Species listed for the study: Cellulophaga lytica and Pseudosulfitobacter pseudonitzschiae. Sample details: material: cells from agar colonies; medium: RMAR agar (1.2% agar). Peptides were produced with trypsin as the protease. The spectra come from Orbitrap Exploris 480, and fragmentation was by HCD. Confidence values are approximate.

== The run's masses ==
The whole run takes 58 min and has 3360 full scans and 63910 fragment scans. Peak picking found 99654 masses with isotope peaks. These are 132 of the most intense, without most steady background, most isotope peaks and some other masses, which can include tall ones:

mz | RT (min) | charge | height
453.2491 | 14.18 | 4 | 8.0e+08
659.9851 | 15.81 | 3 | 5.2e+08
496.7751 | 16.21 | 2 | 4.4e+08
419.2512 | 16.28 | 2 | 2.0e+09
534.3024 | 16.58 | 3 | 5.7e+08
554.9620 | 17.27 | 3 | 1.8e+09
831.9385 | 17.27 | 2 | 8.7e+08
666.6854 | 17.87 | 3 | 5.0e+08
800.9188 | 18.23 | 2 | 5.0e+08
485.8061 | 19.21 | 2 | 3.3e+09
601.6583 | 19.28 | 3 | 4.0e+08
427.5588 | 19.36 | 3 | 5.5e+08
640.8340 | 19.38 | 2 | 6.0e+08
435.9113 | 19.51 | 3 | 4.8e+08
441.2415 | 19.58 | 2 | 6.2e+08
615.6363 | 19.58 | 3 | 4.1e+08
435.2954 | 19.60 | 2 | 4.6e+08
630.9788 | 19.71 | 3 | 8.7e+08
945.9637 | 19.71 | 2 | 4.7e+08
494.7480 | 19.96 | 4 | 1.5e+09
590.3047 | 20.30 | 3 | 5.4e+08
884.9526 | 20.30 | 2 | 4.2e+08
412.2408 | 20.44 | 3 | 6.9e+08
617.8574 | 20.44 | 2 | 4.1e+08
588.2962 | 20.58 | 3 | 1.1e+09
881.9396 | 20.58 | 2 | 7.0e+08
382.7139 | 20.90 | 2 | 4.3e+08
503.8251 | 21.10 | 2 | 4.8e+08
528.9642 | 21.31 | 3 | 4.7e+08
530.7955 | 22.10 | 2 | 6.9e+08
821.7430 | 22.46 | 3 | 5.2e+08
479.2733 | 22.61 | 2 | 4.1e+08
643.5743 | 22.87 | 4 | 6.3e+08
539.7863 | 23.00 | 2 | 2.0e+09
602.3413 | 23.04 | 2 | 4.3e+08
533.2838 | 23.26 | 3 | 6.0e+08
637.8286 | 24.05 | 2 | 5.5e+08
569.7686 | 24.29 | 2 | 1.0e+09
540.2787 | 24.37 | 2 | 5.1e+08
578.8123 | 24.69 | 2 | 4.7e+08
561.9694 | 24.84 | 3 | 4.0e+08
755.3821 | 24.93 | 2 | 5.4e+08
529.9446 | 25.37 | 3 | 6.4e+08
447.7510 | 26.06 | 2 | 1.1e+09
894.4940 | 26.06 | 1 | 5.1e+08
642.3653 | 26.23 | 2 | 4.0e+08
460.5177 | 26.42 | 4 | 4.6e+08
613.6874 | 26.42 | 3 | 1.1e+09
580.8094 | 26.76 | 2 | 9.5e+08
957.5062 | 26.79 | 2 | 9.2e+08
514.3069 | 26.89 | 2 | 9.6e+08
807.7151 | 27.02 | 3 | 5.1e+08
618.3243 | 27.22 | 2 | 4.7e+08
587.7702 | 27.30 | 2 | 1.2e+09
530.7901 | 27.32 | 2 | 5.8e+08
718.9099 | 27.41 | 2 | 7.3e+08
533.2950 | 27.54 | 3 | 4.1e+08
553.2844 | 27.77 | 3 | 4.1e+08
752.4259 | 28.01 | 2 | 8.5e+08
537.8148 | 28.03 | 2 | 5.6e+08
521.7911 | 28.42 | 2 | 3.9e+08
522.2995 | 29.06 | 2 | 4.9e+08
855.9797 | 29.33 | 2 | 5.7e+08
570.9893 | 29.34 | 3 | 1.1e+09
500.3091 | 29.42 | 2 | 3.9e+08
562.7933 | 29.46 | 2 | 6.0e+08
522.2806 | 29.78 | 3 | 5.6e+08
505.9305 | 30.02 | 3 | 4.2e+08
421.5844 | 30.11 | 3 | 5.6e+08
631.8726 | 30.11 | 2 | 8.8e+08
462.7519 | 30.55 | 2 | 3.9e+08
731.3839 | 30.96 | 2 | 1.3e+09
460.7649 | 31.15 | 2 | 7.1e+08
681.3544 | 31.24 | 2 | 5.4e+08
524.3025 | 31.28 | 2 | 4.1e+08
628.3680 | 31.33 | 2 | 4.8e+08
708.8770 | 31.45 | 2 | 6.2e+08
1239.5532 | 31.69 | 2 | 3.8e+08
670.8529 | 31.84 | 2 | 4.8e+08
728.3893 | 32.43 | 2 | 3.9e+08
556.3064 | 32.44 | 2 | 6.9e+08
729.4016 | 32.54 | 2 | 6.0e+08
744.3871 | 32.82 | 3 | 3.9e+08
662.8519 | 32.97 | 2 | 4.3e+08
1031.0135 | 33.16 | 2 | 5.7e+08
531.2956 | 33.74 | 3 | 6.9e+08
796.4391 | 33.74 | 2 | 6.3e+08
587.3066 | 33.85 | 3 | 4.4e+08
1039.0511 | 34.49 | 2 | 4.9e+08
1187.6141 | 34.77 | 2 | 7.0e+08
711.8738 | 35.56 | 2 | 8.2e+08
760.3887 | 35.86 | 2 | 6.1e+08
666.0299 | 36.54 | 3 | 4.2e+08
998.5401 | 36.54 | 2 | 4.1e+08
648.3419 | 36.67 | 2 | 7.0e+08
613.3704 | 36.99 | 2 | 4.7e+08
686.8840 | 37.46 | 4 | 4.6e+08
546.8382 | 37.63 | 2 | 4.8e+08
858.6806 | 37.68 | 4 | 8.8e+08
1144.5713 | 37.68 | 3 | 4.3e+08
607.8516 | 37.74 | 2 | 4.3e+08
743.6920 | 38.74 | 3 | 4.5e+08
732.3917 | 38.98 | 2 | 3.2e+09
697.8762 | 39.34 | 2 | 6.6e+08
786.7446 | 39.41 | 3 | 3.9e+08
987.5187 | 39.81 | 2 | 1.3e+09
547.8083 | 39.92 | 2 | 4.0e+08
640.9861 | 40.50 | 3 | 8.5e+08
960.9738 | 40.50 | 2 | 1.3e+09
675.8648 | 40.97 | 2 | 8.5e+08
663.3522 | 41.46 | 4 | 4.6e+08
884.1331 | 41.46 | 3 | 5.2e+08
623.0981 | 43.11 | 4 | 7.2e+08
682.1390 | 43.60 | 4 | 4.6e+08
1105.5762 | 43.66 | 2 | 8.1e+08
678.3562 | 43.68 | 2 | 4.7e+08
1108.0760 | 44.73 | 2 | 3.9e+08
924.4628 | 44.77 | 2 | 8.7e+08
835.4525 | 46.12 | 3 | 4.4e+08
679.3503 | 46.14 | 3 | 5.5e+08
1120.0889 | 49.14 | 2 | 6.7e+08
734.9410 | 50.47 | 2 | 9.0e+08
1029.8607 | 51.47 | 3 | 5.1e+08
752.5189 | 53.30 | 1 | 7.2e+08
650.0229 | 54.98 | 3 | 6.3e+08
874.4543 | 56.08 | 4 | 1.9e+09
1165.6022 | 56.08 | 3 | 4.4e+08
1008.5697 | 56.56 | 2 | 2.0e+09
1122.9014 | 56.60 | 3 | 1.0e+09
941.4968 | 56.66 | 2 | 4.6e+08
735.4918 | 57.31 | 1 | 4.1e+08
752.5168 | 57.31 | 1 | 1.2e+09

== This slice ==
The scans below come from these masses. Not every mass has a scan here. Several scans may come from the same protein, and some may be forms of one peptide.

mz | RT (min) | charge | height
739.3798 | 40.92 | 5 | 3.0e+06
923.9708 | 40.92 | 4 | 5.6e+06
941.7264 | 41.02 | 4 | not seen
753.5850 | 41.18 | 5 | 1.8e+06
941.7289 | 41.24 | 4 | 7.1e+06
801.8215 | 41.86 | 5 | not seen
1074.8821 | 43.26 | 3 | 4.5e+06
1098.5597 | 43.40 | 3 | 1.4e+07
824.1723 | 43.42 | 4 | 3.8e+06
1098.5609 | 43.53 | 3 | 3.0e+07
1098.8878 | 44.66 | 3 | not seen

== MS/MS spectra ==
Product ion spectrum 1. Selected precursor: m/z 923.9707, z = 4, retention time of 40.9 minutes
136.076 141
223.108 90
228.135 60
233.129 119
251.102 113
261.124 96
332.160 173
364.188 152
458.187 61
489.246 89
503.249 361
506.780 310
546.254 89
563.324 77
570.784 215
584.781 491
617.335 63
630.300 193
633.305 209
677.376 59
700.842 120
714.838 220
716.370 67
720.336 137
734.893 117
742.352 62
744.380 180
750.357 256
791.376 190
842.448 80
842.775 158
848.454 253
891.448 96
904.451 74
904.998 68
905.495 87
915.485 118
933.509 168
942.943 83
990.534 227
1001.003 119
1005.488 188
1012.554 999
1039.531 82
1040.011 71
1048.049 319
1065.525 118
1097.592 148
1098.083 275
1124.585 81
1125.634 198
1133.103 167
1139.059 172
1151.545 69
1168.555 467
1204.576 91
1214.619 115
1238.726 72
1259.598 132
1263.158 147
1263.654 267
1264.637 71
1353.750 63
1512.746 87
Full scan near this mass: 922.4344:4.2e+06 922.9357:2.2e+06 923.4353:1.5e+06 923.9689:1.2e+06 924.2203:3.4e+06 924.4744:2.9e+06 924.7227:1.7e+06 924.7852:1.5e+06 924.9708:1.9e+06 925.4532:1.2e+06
Matched peaks: 489.25 is y(4); 617.34 is y(5) +K; 1012.55 is y(9); 506.78 is y(9)++; 1125.63 is y(10) +L; 563.32 is y(10)++; 1238.73 is y(11) +I; 1353.75 is y(12) +D; 677.38 is y(12)++; 734.89 is y(13)++ +D; 848.45 is y(15)++ +NL; 905.00 is y(16)++ +I; 933.51 is y(17)++ +G; 990.53 is y(18)++ +N; 1048.05 is y(19)++ +D; 1097.59 is y(20)++ +V; 1133.10 is y(21)++ +A; 1214.62 is y(22)++ +Y; 1263.16 is y(23)++ +P; 842.45 is y(23)+++; 228.14 is b(2) +LN; 744.38 is b(6); 891.45 is b(7) +F; 1005.49 is b(8) +N; 503.25 is b(8)++; 1168.56 is b(9) +Y; 584.78 is b(9)++; 633.31 is b(10)++ +P; 714.84 is b(11)++ +Y; 750.36 is b(12)++ +A; 942.94 is b(16)++; 742.35 is b(19)+++ +INL; 1039.53 is y(19)-NH3++; 1124.59 is y(21)-NH3++; 1151.55 is b(9)-NH3; 791.38 is b(13)-NH3++; 233.13 is int. YP-CO; 261.12 is int. YP; 332.16 is int. PYA; 458.19 is int. NLDD; 546.25 is int. PYAVD; 136.08 is imm. Y; 905.50 is y(16)++ M+1; 1263.65 is y(23)++ M+1
Proposed peptides: {"LNHEHIFNYPYAVDNGINLDDILPGLQKEANR": "99%"}
Source protein: Aminoglycoside phosphotransferase (Celly_1374, F0RHT7)

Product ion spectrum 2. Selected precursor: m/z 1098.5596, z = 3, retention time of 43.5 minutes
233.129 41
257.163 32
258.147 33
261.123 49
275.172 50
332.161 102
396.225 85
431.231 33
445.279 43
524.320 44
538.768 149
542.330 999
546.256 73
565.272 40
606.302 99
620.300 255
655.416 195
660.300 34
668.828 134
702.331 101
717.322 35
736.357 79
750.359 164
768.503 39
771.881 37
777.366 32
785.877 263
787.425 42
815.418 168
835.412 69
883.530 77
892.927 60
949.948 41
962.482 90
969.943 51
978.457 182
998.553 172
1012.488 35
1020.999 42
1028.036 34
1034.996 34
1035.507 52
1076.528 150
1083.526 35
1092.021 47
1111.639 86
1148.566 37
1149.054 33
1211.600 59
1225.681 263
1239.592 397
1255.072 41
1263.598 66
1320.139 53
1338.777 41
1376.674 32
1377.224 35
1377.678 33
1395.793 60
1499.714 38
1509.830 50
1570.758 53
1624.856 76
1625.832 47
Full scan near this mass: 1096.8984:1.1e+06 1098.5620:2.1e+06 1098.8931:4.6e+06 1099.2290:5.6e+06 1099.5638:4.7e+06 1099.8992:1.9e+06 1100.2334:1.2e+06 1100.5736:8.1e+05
Matched peaks: 275.17 is y(2) +QK; 445.28 is y(4) +GL; 542.33 is y(5) +P; 655.42 is y(6) +L; 768.50 is y(7) +I; 883.53 is y(8) +D; 998.55 is y(9) +D; 1111.64 is y(10) +L; 1225.68 is y(11) +N; 1338.78 is y(12) +I; 1395.79 is y(13) +G; 1509.83 is y(14) +N; 1624.86 is y(15) +D; 1028.04 is y(19)++; 565.27 is b(5); 702.33 is b(6) +H; 815.42 is b(7) +I; 962.48 is b(8) +F; 1076.53 is b(9) +N; 538.77 is b(9)++; 1239.59 is b(10) +Y; 620.30 is b(10)++; 668.83 is b(11)++ +P; 1499.71 is b(12) +Y; 750.36 is b(12)++; 1570.76 is b(13) +A; 785.88 is b(13)++; 835.41 is b(14)++ +V; 892.93 is b(15)++ +D; 949.95 is b(16)++ +N; 978.46 is b(17)++ +G; 1035.00 is b(18)++ +I; 1092.02 is b(19)++ +N; 1148.57 is b(20)++ +L; 1263.60 is b(22)++ +DD; 1320.14 is b(23)++ +I; 1376.67 is b(24)++ +L; 257.16 is y(2)-H2O; 258.15 is y(2)-NH3; 777.37 is b(13)-NH3++; 969.94 is b(17)-NH3++; 1255.07 is b(22)-NH3++; 787.43 is a(7); 1211.60 is a(10); 233.13 is int. YP-CO; 261.12 is int. YP; 332.16 is int. PYA; 396.23 is int. PGLQ; 431.23 is int. PYAV; 546.26 is int. PYAVD; 660.30 is int. PYAVDN
Proposed peptides: {"ALNHEHIFNYPYAVDNGINLDDILPGLQK": "99%"}
Source protein: Aminoglycoside phosphotransferase (Celly_1374, F0RHT7)

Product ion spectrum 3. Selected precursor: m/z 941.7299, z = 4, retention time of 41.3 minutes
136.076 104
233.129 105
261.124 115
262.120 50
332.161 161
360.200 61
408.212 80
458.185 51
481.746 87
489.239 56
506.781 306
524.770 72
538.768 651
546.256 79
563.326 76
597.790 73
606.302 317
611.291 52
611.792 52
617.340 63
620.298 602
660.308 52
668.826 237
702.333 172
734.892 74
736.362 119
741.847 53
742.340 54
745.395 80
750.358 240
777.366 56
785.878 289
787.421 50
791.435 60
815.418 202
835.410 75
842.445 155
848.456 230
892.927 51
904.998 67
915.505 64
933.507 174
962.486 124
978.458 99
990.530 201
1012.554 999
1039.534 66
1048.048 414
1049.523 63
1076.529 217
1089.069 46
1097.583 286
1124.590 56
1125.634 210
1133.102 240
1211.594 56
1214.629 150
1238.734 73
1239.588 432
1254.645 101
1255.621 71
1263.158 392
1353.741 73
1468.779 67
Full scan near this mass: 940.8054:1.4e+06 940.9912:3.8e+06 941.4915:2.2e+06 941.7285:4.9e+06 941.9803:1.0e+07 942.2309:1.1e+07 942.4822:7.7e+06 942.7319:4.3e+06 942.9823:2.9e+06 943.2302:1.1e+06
Against scan 1, this peptide measures about 71.04 Da heavier. Recurring here: that scan's y(17)++, y(18)++, y(19)++, y(20)++, y(21)++, y(22)++, y(23)++ and y(23)+++. Shifted by that mass, divided by the ion's charge: scan 1's b(6) to 815.42 (b(7) here), b(7) to 962.49 (b(8) here), b(8) to 1076.53 (b(9) here), b(8)++ to 538.77 (b(9)++ here), b(9) to 1239.59 (b(10) here).
Matched peaks: 360.20 is y(3) +ANR; 489.24 is y(4) +E; 617.34 is y(5) +K; 745.40 is y(6) +Q; 915.51 is y(8) +GL; 1012.55 is y(9) +P; 506.78 is y(9)++; 1125.63 is y(10) +L; 563.33 is y(10)++; 1238.73 is y(11) +I; 1353.74 is y(12) +D; 1468.78 is y(13) +D; 734.89 is y(13)++; 791.44 is y(14)++ +L; 848.46 is y(15)++ +N; 905.00 is y(16)++ +I; 933.51 is y(17)++ +G; 990.53 is y(18)++ +N; 1048.05 is y(19)++ +D; 1097.58 is y(20)++ +V; 1133.10 is y(21)++ +A; 1214.63 is y(22)++ +Y; 1263.16 is y(23)++ +P; 842.45 is y(23)+++; 702.33 is b(6); 815.42 is b(7) +I; 408.21 is b(7)++; 962.49 is b(8) +F; 481.75 is b(8)++; 1076.53 is b(9) +N; 538.77 is b(9)++; 1239.59 is b(10) +Y; 620.30 is b(10)++; 668.83 is b(11)++ +P; 750.36 is b(12)++ +Y; 785.88 is b(13)++ +A; 835.41 is b(14)++ +V; 892.93 is b(15)++ +D; 978.46 is b(17)++ +NG; 1039.53 is y(19)-NH3++; 1089.07 is y(20)-NH3++; 1124.59 is y(21)-NH3++; 1254.65 is y(23)-NH3++; 611.29 is b(10)-H2O++; 611.79 is b(10)-NH3++; 660.31 is b(11)-NH3++; 741.85 is b(12)-NH3++; 777.37 is b(13)-NH3++; 787.42 is a(7); 1211.59 is a(10); 233.13 is int. YP-CO; 261.12 is int. YP; 262.12 is int. FN; 332.16 is int. PYA; 458.19 is int. NLDD; 546.26 is int. PYAVD; 136.08 is imm. Y
Proposed peptides: {"ALNHEHIFNYPYAVDNGINLDDILPGLQKEANR": "99%"}
Source protein: Aminoglycoside phosphotransferase (Celly_1374, F0RHT7)

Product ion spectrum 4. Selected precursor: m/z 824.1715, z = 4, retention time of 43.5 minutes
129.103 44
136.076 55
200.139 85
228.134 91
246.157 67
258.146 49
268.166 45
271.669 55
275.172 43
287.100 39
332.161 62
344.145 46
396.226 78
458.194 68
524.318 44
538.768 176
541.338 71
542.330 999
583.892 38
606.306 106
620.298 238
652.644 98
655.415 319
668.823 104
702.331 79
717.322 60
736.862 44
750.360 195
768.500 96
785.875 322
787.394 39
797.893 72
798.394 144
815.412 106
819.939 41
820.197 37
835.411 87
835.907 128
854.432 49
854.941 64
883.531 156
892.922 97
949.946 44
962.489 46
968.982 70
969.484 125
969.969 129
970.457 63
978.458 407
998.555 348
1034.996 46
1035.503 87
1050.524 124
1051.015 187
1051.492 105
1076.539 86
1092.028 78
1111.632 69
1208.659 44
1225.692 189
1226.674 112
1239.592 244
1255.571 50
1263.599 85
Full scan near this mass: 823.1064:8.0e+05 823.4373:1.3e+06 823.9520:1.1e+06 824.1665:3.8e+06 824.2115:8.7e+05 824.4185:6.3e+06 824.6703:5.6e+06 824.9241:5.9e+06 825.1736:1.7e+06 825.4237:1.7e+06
Same neutral mass as scan 2, in a different charge state and at about the same time. Recurring here: that scan's y(2), y(5), y(6), y(7), y(8), y(9), y(10) and y(11).
Matched peaks: 275.17 is y(2) +QK; 542.33 is y(5) +PGL; 271.67 is y(5)++; 655.42 is y(6) +L; 768.50 is y(7) +I; 883.53 is y(8) +D; 998.56 is y(9) +D; 1111.63 is y(10) +L; 1225.69 is y(11) +N; 702.33 is b(6); 815.41 is b(7) +I; 962.49 is b(8) +F; 1076.54 is b(9) +N; 538.77 is b(9)++; 1239.59 is b(10) +Y; 620.30 is b(10)++; 668.82 is b(11)++ +P; 750.36 is b(12)++ +Y; 785.88 is b(13)++ +A; 835.41 is b(14)++ +V; 892.92 is b(15)++ +D; 949.95 is b(16)++ +N; 978.46 is b(17)++ +G; 652.64 is b(17)+++; 1035.00 is b(18)++ +I; 1092.03 is b(19)++ +N; 1263.60 is b(22)++ +LDD; 969.48 is b(26)+++; 129.10 is y(1)-H2O; 258.15 is y(2)-NH3; 1208.66 is y(11)-NH3; 798.39 is b(7)-NH3; 200.14 is int. LN-CO; 228.13 is int. LN; 268.17 is int. LPG; 287.10 is int. DNG; 332.16 is int. PYA; 344.15 is int. LDD; 396.23 is int. PGLQ; 136.08 is imm. Y; 835.91 is b(14)++ M+1; 1035.50 is b(18)++ M+1
Proposed peptides: {"ALNHEHIFNYPYAVDNGINLDDILPGLQK": "99%"}
Source protein: Aminoglycoside phosphotransferase (Celly_1374, F0RHT7)

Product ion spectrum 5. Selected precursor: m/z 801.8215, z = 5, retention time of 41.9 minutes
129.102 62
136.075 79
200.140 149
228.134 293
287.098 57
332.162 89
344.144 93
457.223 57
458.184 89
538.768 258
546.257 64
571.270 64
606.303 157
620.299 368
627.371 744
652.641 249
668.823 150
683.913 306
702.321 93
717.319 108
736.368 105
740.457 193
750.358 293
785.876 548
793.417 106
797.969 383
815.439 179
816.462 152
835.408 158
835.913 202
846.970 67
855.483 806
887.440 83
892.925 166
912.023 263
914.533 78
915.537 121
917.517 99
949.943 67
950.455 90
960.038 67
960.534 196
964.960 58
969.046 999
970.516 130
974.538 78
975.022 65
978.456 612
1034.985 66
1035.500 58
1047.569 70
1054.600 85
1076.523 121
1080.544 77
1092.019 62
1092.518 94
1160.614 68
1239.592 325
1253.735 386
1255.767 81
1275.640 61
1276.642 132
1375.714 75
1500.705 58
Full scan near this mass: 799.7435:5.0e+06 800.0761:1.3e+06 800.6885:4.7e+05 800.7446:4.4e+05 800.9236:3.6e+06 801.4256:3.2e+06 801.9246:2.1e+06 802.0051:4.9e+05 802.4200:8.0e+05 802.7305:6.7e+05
Compared with scan 3, the neutral mass is about 241.18 Da heavier. Shared peaks include scan 3's b(10), b(10)++, b(11)++, b(12)++, b(13)++, b(14)++, b(15)++ and b(17)++. Moved by the same mass, divided by the ion's charge: that scan's y(9) to 1253.74 (y(11) here), y(9)++ to 627.37 (y(11)++ here), y(10)++ to 683.91 (y(12)++ here), y(13)++ to 855.48 (y(15)++ here), y(14)++ to 912.02 (y(16)++ here).
Matched peaks: 1253.74 is y(11); 627.37 is y(11)++; 683.91 is y(12)++ +L; 740.46 is y(13)++ +I; 797.97 is y(14)++ +D; 855.48 is y(15)++ +D; 912.02 is y(16)++ +L; 969.05 is y(17)++ +N; 1076.52 is b(9); 538.77 is b(9)++; 1239.59 is b(10) +Y; 620.30 is b(10)++; 668.82 is b(11)++ +P; 750.36 is b(12)++ +Y; 785.88 is b(13)++ +A; 835.41 is b(14)++ +V; 892.93 is b(15)++ +D; 949.94 is b(16)++ +N; 978.46 is b(17)++ +G; 652.64 is b(17)+++; 1092.02 is b(19)++ +IN; 129.10 is y(1)-H2O; 200.14 is y(3)-NH3++; 846.97 is y(15)-NH3++; 960.04 is y(17)-H2O++; 960.53 is y(17)-NH3++; 228.13 is int. LN; 287.10 is int. DNG; 332.16 is int. PYA; 344.14 is int. LDD; 546.26 is int. PYAVD; 136.08 is imm. Y; 835.91 is b(14)++ M+1; 1092.52 is b(19)++ M+1
Proposed peptides: {"ALNHEHIFNYPYAVDNGINLDDILPGLQKEANRLK": "99%"}
Source protein: Aminoglycoside phosphotransferase (Celly_1374, F0RHT7)

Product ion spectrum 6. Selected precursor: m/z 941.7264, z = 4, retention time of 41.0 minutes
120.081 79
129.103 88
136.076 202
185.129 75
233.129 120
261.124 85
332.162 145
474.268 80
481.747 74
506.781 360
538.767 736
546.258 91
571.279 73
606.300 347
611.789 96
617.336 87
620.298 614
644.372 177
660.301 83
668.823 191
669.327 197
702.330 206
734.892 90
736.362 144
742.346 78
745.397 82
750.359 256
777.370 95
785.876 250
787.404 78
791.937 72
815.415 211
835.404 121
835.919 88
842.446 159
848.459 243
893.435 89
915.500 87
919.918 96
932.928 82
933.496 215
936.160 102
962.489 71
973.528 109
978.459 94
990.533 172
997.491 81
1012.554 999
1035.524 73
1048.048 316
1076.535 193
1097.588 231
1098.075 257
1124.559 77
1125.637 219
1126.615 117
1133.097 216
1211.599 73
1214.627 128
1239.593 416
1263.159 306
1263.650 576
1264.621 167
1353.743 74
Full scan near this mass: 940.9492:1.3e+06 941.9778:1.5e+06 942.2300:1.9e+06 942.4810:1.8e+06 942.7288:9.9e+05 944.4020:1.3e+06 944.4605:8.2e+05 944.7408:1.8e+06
Same precursor as scan 3 and at about the same time. Recurring here: scan 3's y(17)++, y(18)++, y(19)++, y(20)++, y(21)++, y(22)++, y(23)++ and y(23)+++.
Matched peaks: 617.34 is y(5); 745.40 is y(6) +Q; 915.50 is y(8) +GL; 1012.55 is y(9) +P; 506.78 is y(9)++; 1125.64 is y(10) +L; 1353.74 is y(12) +DI; 734.89 is y(13)++ +D; 848.46 is y(15)++ +NL; 933.50 is y(17)++ +GI; 990.53 is y(18)++ +N; 1048.05 is y(19)++ +D; 1097.59 is y(20)++ +V; 1133.10 is y(21)++ +A; 1214.63 is y(22)++ +Y; 1263.16 is y(23)++ +P; 842.45 is y(23)+++; 185.13 is b(2) +AL; 702.33 is b(6); 815.42 is b(7) +I; 962.49 is b(8) +F; 481.75 is b(8)++; 1076.54 is b(9) +N; 538.77 is b(9)++; 1239.59 is b(10) +Y; 620.30 is b(10)++; 668.82 is b(11)++ +P; 750.36 is b(12)++ +Y; 785.88 is b(13)++ +A; 835.40 is b(14)++ +V; 978.46 is b(17)++ +DNG; 611.79 is b(10)-NH3++; 777.37 is b(13)-NH3++; 1211.60 is a(10); 233.13 is int. YP-CO; 261.12 is int. YP; 332.16 is int. PYA; 546.26 is int. PYAVD; 660.30 is int. PYAVDN; 120.08 is imm. F; 136.08 is imm. Y; 669.33 is b(11)++ M+1; 1263.65 is y(23)++ M+1
Proposed peptides: {"ALNHEHIFNYPYAVDNGINLDDILPGLQKEANR": "99%"}
Source protein: Aminoglycoside phosphotransferase (Celly_1374, F0RHT7)

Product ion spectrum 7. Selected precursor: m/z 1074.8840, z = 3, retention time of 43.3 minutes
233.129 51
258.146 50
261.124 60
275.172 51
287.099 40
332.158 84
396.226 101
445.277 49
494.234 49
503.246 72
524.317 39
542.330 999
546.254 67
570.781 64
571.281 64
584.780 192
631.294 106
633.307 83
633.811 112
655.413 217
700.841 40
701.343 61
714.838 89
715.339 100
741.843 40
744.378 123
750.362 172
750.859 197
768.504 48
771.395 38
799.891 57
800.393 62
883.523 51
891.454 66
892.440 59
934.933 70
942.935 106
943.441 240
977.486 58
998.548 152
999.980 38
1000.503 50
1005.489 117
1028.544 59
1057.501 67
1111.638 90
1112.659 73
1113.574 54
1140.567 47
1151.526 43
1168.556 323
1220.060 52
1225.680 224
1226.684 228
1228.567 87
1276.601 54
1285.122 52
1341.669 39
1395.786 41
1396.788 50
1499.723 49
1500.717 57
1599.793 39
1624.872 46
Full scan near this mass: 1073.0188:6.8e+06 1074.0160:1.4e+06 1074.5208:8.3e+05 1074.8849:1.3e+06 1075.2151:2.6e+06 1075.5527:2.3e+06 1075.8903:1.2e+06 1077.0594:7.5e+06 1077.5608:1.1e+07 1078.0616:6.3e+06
Compared with scan 4, the neutral mass is about 71.03 Da lighter. Shared peaks include scan 4's y(2), y(5), y(6), y(7), y(8), y(9), y(10) and y(11). Moved by the same mass, divided by the ion's charge: scan 4's b(6) to 631.29 (b(5) here), b(7) to 744.38 (b(6) here), b(8) to 891.45 (b(7) here), b(9)++ to 503.25 (b(8)++ here), b(10) to 1168.56 (b(9) here).
Matched peaks: 275.17 is y(2) +QK; 445.28 is y(4) +GL; 542.33 is y(5) +P; 655.41 is y(6) +L; 768.50 is y(7) +I; 883.52 is y(8) +D; 998.55 is y(9) +D; 1111.64 is y(10) +L; 1225.68 is y(11) +N; 1395.79 is y(13) +GI; 494.23 is b(4); 631.29 is b(5) +H; 744.38 is b(6) +I; 891.45 is b(7) +F; 1005.49 is b(8) +N; 503.25 is b(8)++; 1168.56 is b(9) +Y; 584.78 is b(9)++; 633.31 is b(10)++ +P; 714.84 is b(11)++ +Y; 750.36 is b(12)++ +A; 799.89 is b(13)++ +V; 942.94 is b(16)++ +DNG; 258.15 is y(2)-NH3; 1151.53 is b(9)-NH3; 741.84 is b(12)-NH3++; 233.13 is int. YP-CO; 261.12 is int. YP; 287.10 is int. DNG; 332.16 is int. PYA; 396.23 is int. PGLQ; 546.25 is int. PYAVD; 633.81 is b(10)++ M+1; 715.34 is b(11)++ M+1; 750.86 is b(12)++ M+1; 800.39 is b(13)++ M+1; 1226.68 is y(11) M+1; 1396.79 is y(13) M+1
Proposed peptides: {"LNHEHIFNYPYAVDNGINLDDILPGLQK": "99%"}
Source protein: Aminoglycoside phosphotransferase (Celly_1374, F0RHT7)

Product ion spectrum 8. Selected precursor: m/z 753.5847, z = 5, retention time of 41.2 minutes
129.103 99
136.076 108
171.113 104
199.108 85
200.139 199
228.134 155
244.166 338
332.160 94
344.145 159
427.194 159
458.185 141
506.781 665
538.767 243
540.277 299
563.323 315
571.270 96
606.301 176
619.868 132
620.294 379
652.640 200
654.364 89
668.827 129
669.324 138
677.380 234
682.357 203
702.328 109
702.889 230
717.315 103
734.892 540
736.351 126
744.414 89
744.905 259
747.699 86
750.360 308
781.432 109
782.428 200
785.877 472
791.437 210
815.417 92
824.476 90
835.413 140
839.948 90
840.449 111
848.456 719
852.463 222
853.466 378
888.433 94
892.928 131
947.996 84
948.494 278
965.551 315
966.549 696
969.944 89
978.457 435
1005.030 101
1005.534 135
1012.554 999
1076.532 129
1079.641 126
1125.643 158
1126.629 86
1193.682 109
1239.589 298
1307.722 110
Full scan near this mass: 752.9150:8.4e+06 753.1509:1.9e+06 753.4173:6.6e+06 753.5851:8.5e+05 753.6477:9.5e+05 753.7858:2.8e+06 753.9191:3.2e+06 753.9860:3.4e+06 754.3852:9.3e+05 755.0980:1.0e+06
The same neutral mass as scan 3, at another charge and at about the same time. Shared peaks include that scan's b(17)++, y(9), y(9)++, y(10), y(10)++, y(13)++, y(14)++ and y(15)++.
Matched peaks: 1012.55 is y(9); 506.78 is y(9)++; 1125.64 is y(10) +L; 563.32 is y(10)++; 619.87 is y(11)++ +I; 677.38 is y(12)++ +D; 734.89 is y(13)++ +D; 791.44 is y(14)++ +L; 848.46 is y(15)++ +N; 702.33 is b(6); 815.42 is b(7) +I; 1076.53 is b(9) +FN; 538.77 is b(9)++; 1239.59 is b(10) +Y; 620.29 is b(10)++; 668.83 is b(11)++ +P; 750.36 is b(12)++ +Y; 785.88 is b(13)++ +A; 835.41 is b(14)++ +V; 892.93 is b(15)++ +D; 978.46 is b(17)++ +NG; 652.64 is b(17)+++; 782.43 is y(14)-H2O++; 839.95 is y(15)-NH3++; 969.94 is b(17)-NH3++; 171.11 is int. AV; 200.14 is int. LN-CO; 228.13 is int. LN; 332.16 is int. PYA; 344.15 is int. LDD; 136.08 is imm. Y; 669.32 is b(11)++ M+1; 840.45 is y(15)-NH3++ M+1
Proposed peptides: {"ALNHEHIFNYPYAVDNGINLDDILPGLQKEANR": "99%"}
Source protein: Aminoglycoside phosphotransferase (Celly_1374, F0RHT7)
Further peaks fit a co-eluting peptide: TPNNILAVFYQPK/2 at m/z 752.92, with 199.11 is b(2); 244.17 is y(2); 427.19 is b(4); 540.28 is b(5); 682.36 is y(5); 852.46 is y(7); 965.55 is y(8)

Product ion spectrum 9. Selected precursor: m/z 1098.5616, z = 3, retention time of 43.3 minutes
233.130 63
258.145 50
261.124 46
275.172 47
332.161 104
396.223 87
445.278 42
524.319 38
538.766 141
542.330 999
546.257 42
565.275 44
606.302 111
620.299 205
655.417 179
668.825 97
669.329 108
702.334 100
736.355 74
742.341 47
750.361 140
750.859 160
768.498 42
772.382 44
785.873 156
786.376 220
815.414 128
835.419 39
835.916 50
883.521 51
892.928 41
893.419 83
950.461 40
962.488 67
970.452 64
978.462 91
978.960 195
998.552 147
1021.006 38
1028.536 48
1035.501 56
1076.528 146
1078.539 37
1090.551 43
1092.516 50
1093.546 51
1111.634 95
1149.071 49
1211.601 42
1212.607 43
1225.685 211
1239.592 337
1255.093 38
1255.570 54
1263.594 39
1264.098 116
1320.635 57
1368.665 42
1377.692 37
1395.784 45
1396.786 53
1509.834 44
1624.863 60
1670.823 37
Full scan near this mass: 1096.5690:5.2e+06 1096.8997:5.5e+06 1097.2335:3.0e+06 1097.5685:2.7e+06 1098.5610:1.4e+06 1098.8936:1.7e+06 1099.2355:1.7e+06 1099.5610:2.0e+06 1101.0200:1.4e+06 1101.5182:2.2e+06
Same precursor as scan 2 and at about the same time. The peaks in common include scan 2's y(7), y(8), y(9), y(10), y(11), y(13), y(14) and y(15).
Matched peaks: 275.17 is y(2) +QK; 445.28 is y(4) +GL; 542.33 is y(5) +P; 655.42 is y(6) +L; 768.50 is y(7) +I; 883.52 is y(8) +D; 998.55 is y(9) +D; 1111.63 is y(10) +L; 1225.69 is y(11) +N; 1395.78 is y(13) +GI; 1509.83 is y(14) +N; 1624.86 is y(15) +D; 565.28 is b(5); 702.33 is b(6) +H; 815.41 is b(7) +I; 962.49 is b(8) +F; 1076.53 is b(9) +N; 538.77 is b(9)++; 1239.59 is b(10) +Y; 620.30 is b(10)++; 668.83 is b(11)++ +P; 750.36 is b(12)++ +Y; 785.87 is b(13)++ +A; 835.42 is b(14)++ +V; 892.93 is b(15)++ +D; 978.46 is b(17)++ +NG; 1263.59 is b(22)++; 258.15 is y(2)-NH3; 1255.09 is b(22)-NH3++; 1211.60 is a(10); 233.13 is int. YP-CO; 261.12 is int. YP; 332.16 is int. PYA; 396.22 is int. PGLQ; 546.26 is int. PYAVD; 669.33 is b(11)++ M+1; 750.86 is b(12)++ M+1; 786.38 is b(13)++ M+1; 835.92 is b(14)++ M+1; 978.96 is b(17)++ M+1; 1212.61 is a(10) M+1; 1396.79 is y(13) M+1
Proposed peptides: {"ALNHEHIFNYPYAVDNGINLDDILPGLQK": "99%"}
Source protein: Aminoglycoside phosphotransferase (Celly_1374, F0RHT7)

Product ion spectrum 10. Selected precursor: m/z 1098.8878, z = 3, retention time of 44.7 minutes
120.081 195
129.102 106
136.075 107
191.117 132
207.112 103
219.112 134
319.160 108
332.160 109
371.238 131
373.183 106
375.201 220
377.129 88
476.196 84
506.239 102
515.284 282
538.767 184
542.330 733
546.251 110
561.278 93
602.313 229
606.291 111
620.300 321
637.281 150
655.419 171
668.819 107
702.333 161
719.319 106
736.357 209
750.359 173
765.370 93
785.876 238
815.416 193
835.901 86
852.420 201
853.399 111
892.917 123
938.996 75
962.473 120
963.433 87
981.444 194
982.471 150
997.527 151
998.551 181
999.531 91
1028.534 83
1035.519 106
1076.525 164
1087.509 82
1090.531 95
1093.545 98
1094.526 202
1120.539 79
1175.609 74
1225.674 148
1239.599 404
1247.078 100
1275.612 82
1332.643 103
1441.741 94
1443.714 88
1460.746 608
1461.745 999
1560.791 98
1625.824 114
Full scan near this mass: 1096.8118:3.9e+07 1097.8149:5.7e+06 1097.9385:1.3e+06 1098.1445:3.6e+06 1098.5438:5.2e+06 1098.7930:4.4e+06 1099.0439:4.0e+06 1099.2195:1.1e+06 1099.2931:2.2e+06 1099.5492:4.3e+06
Relative to scan 9, this peptide measures about 0.98 Da heavier. Shared peaks include that scan's b(11)++, b(12)++, b(13)++, b(15)++, y(5), y(6), y(9) and y(11). Moved by the same mass: scan 9's y(15) to 1625.82.
Matched peaks: 542.33 is y(5); 655.42 is y(6) +L; 998.55 is y(9) +DDI; 1225.67 is y(11) +NL; 1625.82 is y(15); 1028.53 is y(19)++; 702.33 is b(6); 815.42 is b(7) +I; 962.47 is b(8) +F; 1076.53 is b(9) +N; 538.77 is b(9)++; 1239.60 is b(10) +Y; 620.30 is b(10)++; 668.82 is b(11)++ +P; 750.36 is b(12)++ +Y; 785.88 is b(13)++ +A; 892.92 is b(15)++ +VD; 129.10 is y(1)-H2O; 332.16 is int. PYA; 375.20 is int. IFN; 120.08 is imm. F; 136.08 is imm. Y
Proposed peptides: {"ALNHEHIFNYPYAVDN(+0.98)GINLDDILPGLQK": "95%"}
Source protein: Aminoglycoside phosphotransferase (Celly_1374, F0RHT7)

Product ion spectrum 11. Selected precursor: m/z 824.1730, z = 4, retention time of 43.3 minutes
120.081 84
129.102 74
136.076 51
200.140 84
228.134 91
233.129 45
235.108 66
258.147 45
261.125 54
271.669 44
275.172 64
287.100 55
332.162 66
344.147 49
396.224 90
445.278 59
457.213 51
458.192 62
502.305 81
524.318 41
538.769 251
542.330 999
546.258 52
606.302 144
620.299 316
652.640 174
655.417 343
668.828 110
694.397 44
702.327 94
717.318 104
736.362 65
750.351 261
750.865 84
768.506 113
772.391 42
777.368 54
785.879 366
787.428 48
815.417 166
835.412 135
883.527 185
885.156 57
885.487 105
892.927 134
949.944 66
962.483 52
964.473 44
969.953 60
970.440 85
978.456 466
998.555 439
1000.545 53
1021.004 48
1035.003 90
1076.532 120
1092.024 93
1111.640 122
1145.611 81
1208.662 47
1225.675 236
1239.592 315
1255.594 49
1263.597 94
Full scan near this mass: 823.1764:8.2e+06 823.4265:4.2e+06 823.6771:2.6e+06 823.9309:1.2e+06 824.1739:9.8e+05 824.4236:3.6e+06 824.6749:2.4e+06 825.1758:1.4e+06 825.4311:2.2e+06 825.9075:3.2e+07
Same neutral mass as scan 9, at another charge and at about the same time. The peaks in common include scan 9's y(4), y(5), y(6), y(7), y(8), y(9), y(10) and y(11).
Matched peaks: 275.17 is y(2) +QK; 445.28 is y(4) +GL; 542.33 is y(5) +P; 271.67 is y(5)++; 655.42 is y(6) +L; 768.51 is y(7) +I; 883.53 is y(8) +D; 998.56 is y(9) +D; 1111.64 is y(10) +L; 1225.68 is y(11) +N; 702.33 is b(6); 815.42 is b(7) +I; 962.48 is b(8) +F; 1076.53 is b(9) +N; 538.77 is b(9)++; 1239.59 is b(10) +Y; 620.30 is b(10)++; 668.83 is b(11)++ +P; 750.35 is b(12)++ +Y; 785.88 is b(13)++ +A; 835.41 is b(14)++ +V; 892.93 is b(15)++ +D; 949.94 is b(16)++ +N; 978.46 is b(17)++ +G; 652.64 is b(17)+++; 1035.00 is b(18)++ +I; 1092.02 is b(19)++ +N; 1263.60 is b(22)++ +LDD; 129.10 is y(1)-H2O; 258.15 is y(2)-NH3; 1208.66 is y(11)-NH3; 777.37 is b(13)-NH3++; 969.95 is b(17)-NH3++; 787.43 is a(7); 200.14 is int. LN-CO; 228.13 is int. LN; 233.13 is int. YP-CO; 235.11 is int. YA; 261.13 is int. YP; 287.10 is int. DNG; 332.16 is int. PYA; 344.15 is int. LDD; 396.22 is int. PGLQ; 458.19 is int. NLDD; 546.26 is int. PYAVD; 120.08 is imm. F; 136.08 is imm. Y
Proposed peptides: {"ALNHEHIFNYPYAVDNGINLDDILPGLQK": "99%"}
Source protein: Aminoglycoside phosphotransferase (Celly_1374, F0RHT7)

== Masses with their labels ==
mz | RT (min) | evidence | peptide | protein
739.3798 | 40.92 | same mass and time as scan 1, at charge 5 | LNHEHIFNYPYAVDNGINLDDILPGLQKEANR | Aminoglycoside phosphotransferase (F0RHT7)
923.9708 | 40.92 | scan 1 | LNHEHIFNYPYAVDNGINLDDILPGLQKEANR | Aminoglycoside phosphotransferase (F0RHT7)
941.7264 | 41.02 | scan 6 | ALNHEHIFNYPYAVDNGINLDDILPGLQKEANR | Aminoglycoside phosphotransferase (F0RHT7)
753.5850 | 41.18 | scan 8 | ALNHEHIFNYPYAVDNGINLDDILPGLQKEANR | Aminoglycoside phosphotransferase (F0RHT7)
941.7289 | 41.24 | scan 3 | ALNHEHIFNYPYAVDNGINLDDILPGLQKEANR | Aminoglycoside phosphotransferase (F0RHT7)
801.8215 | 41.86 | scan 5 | ALNHEHIFNYPYAVDNGINLDDILPGLQKEANRLK | Aminoglycoside phosphotransferase (F0RHT7)
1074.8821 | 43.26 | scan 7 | LNHEHIFNYPYAVDNGINLDDILPGLQK | Aminoglycoside phosphotransferase (F0RHT7)
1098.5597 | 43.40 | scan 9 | ALNHEHIFNYPYAVDNGINLDDILPGLQK | Aminoglycoside phosphotransferase (F0RHT7)
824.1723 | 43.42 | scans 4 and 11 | ALNHEHIFNYPYAVDNGINLDDILPGLQK | Aminoglycoside phosphotransferase (F0RHT7)
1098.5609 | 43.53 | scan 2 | ALNHEHIFNYPYAVDNGINLDDILPGLQK | Aminoglycoside phosphotransferase (F0RHT7)
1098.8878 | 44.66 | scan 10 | ALNHEHIFNYPYAVDN(+0.98)GINLDDILPGLQK | Aminoglycoside phosphotransferase (F0RHT7)

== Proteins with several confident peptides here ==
- Scans 1, 2, 3, 4, 5, 6, 7, 8, 9, 10 and 11: 5 peptides of Aminoglycoside phosphotransferase (Celly_1374, F0RHT7). These scans cover residues 162-196 of its 328 residues.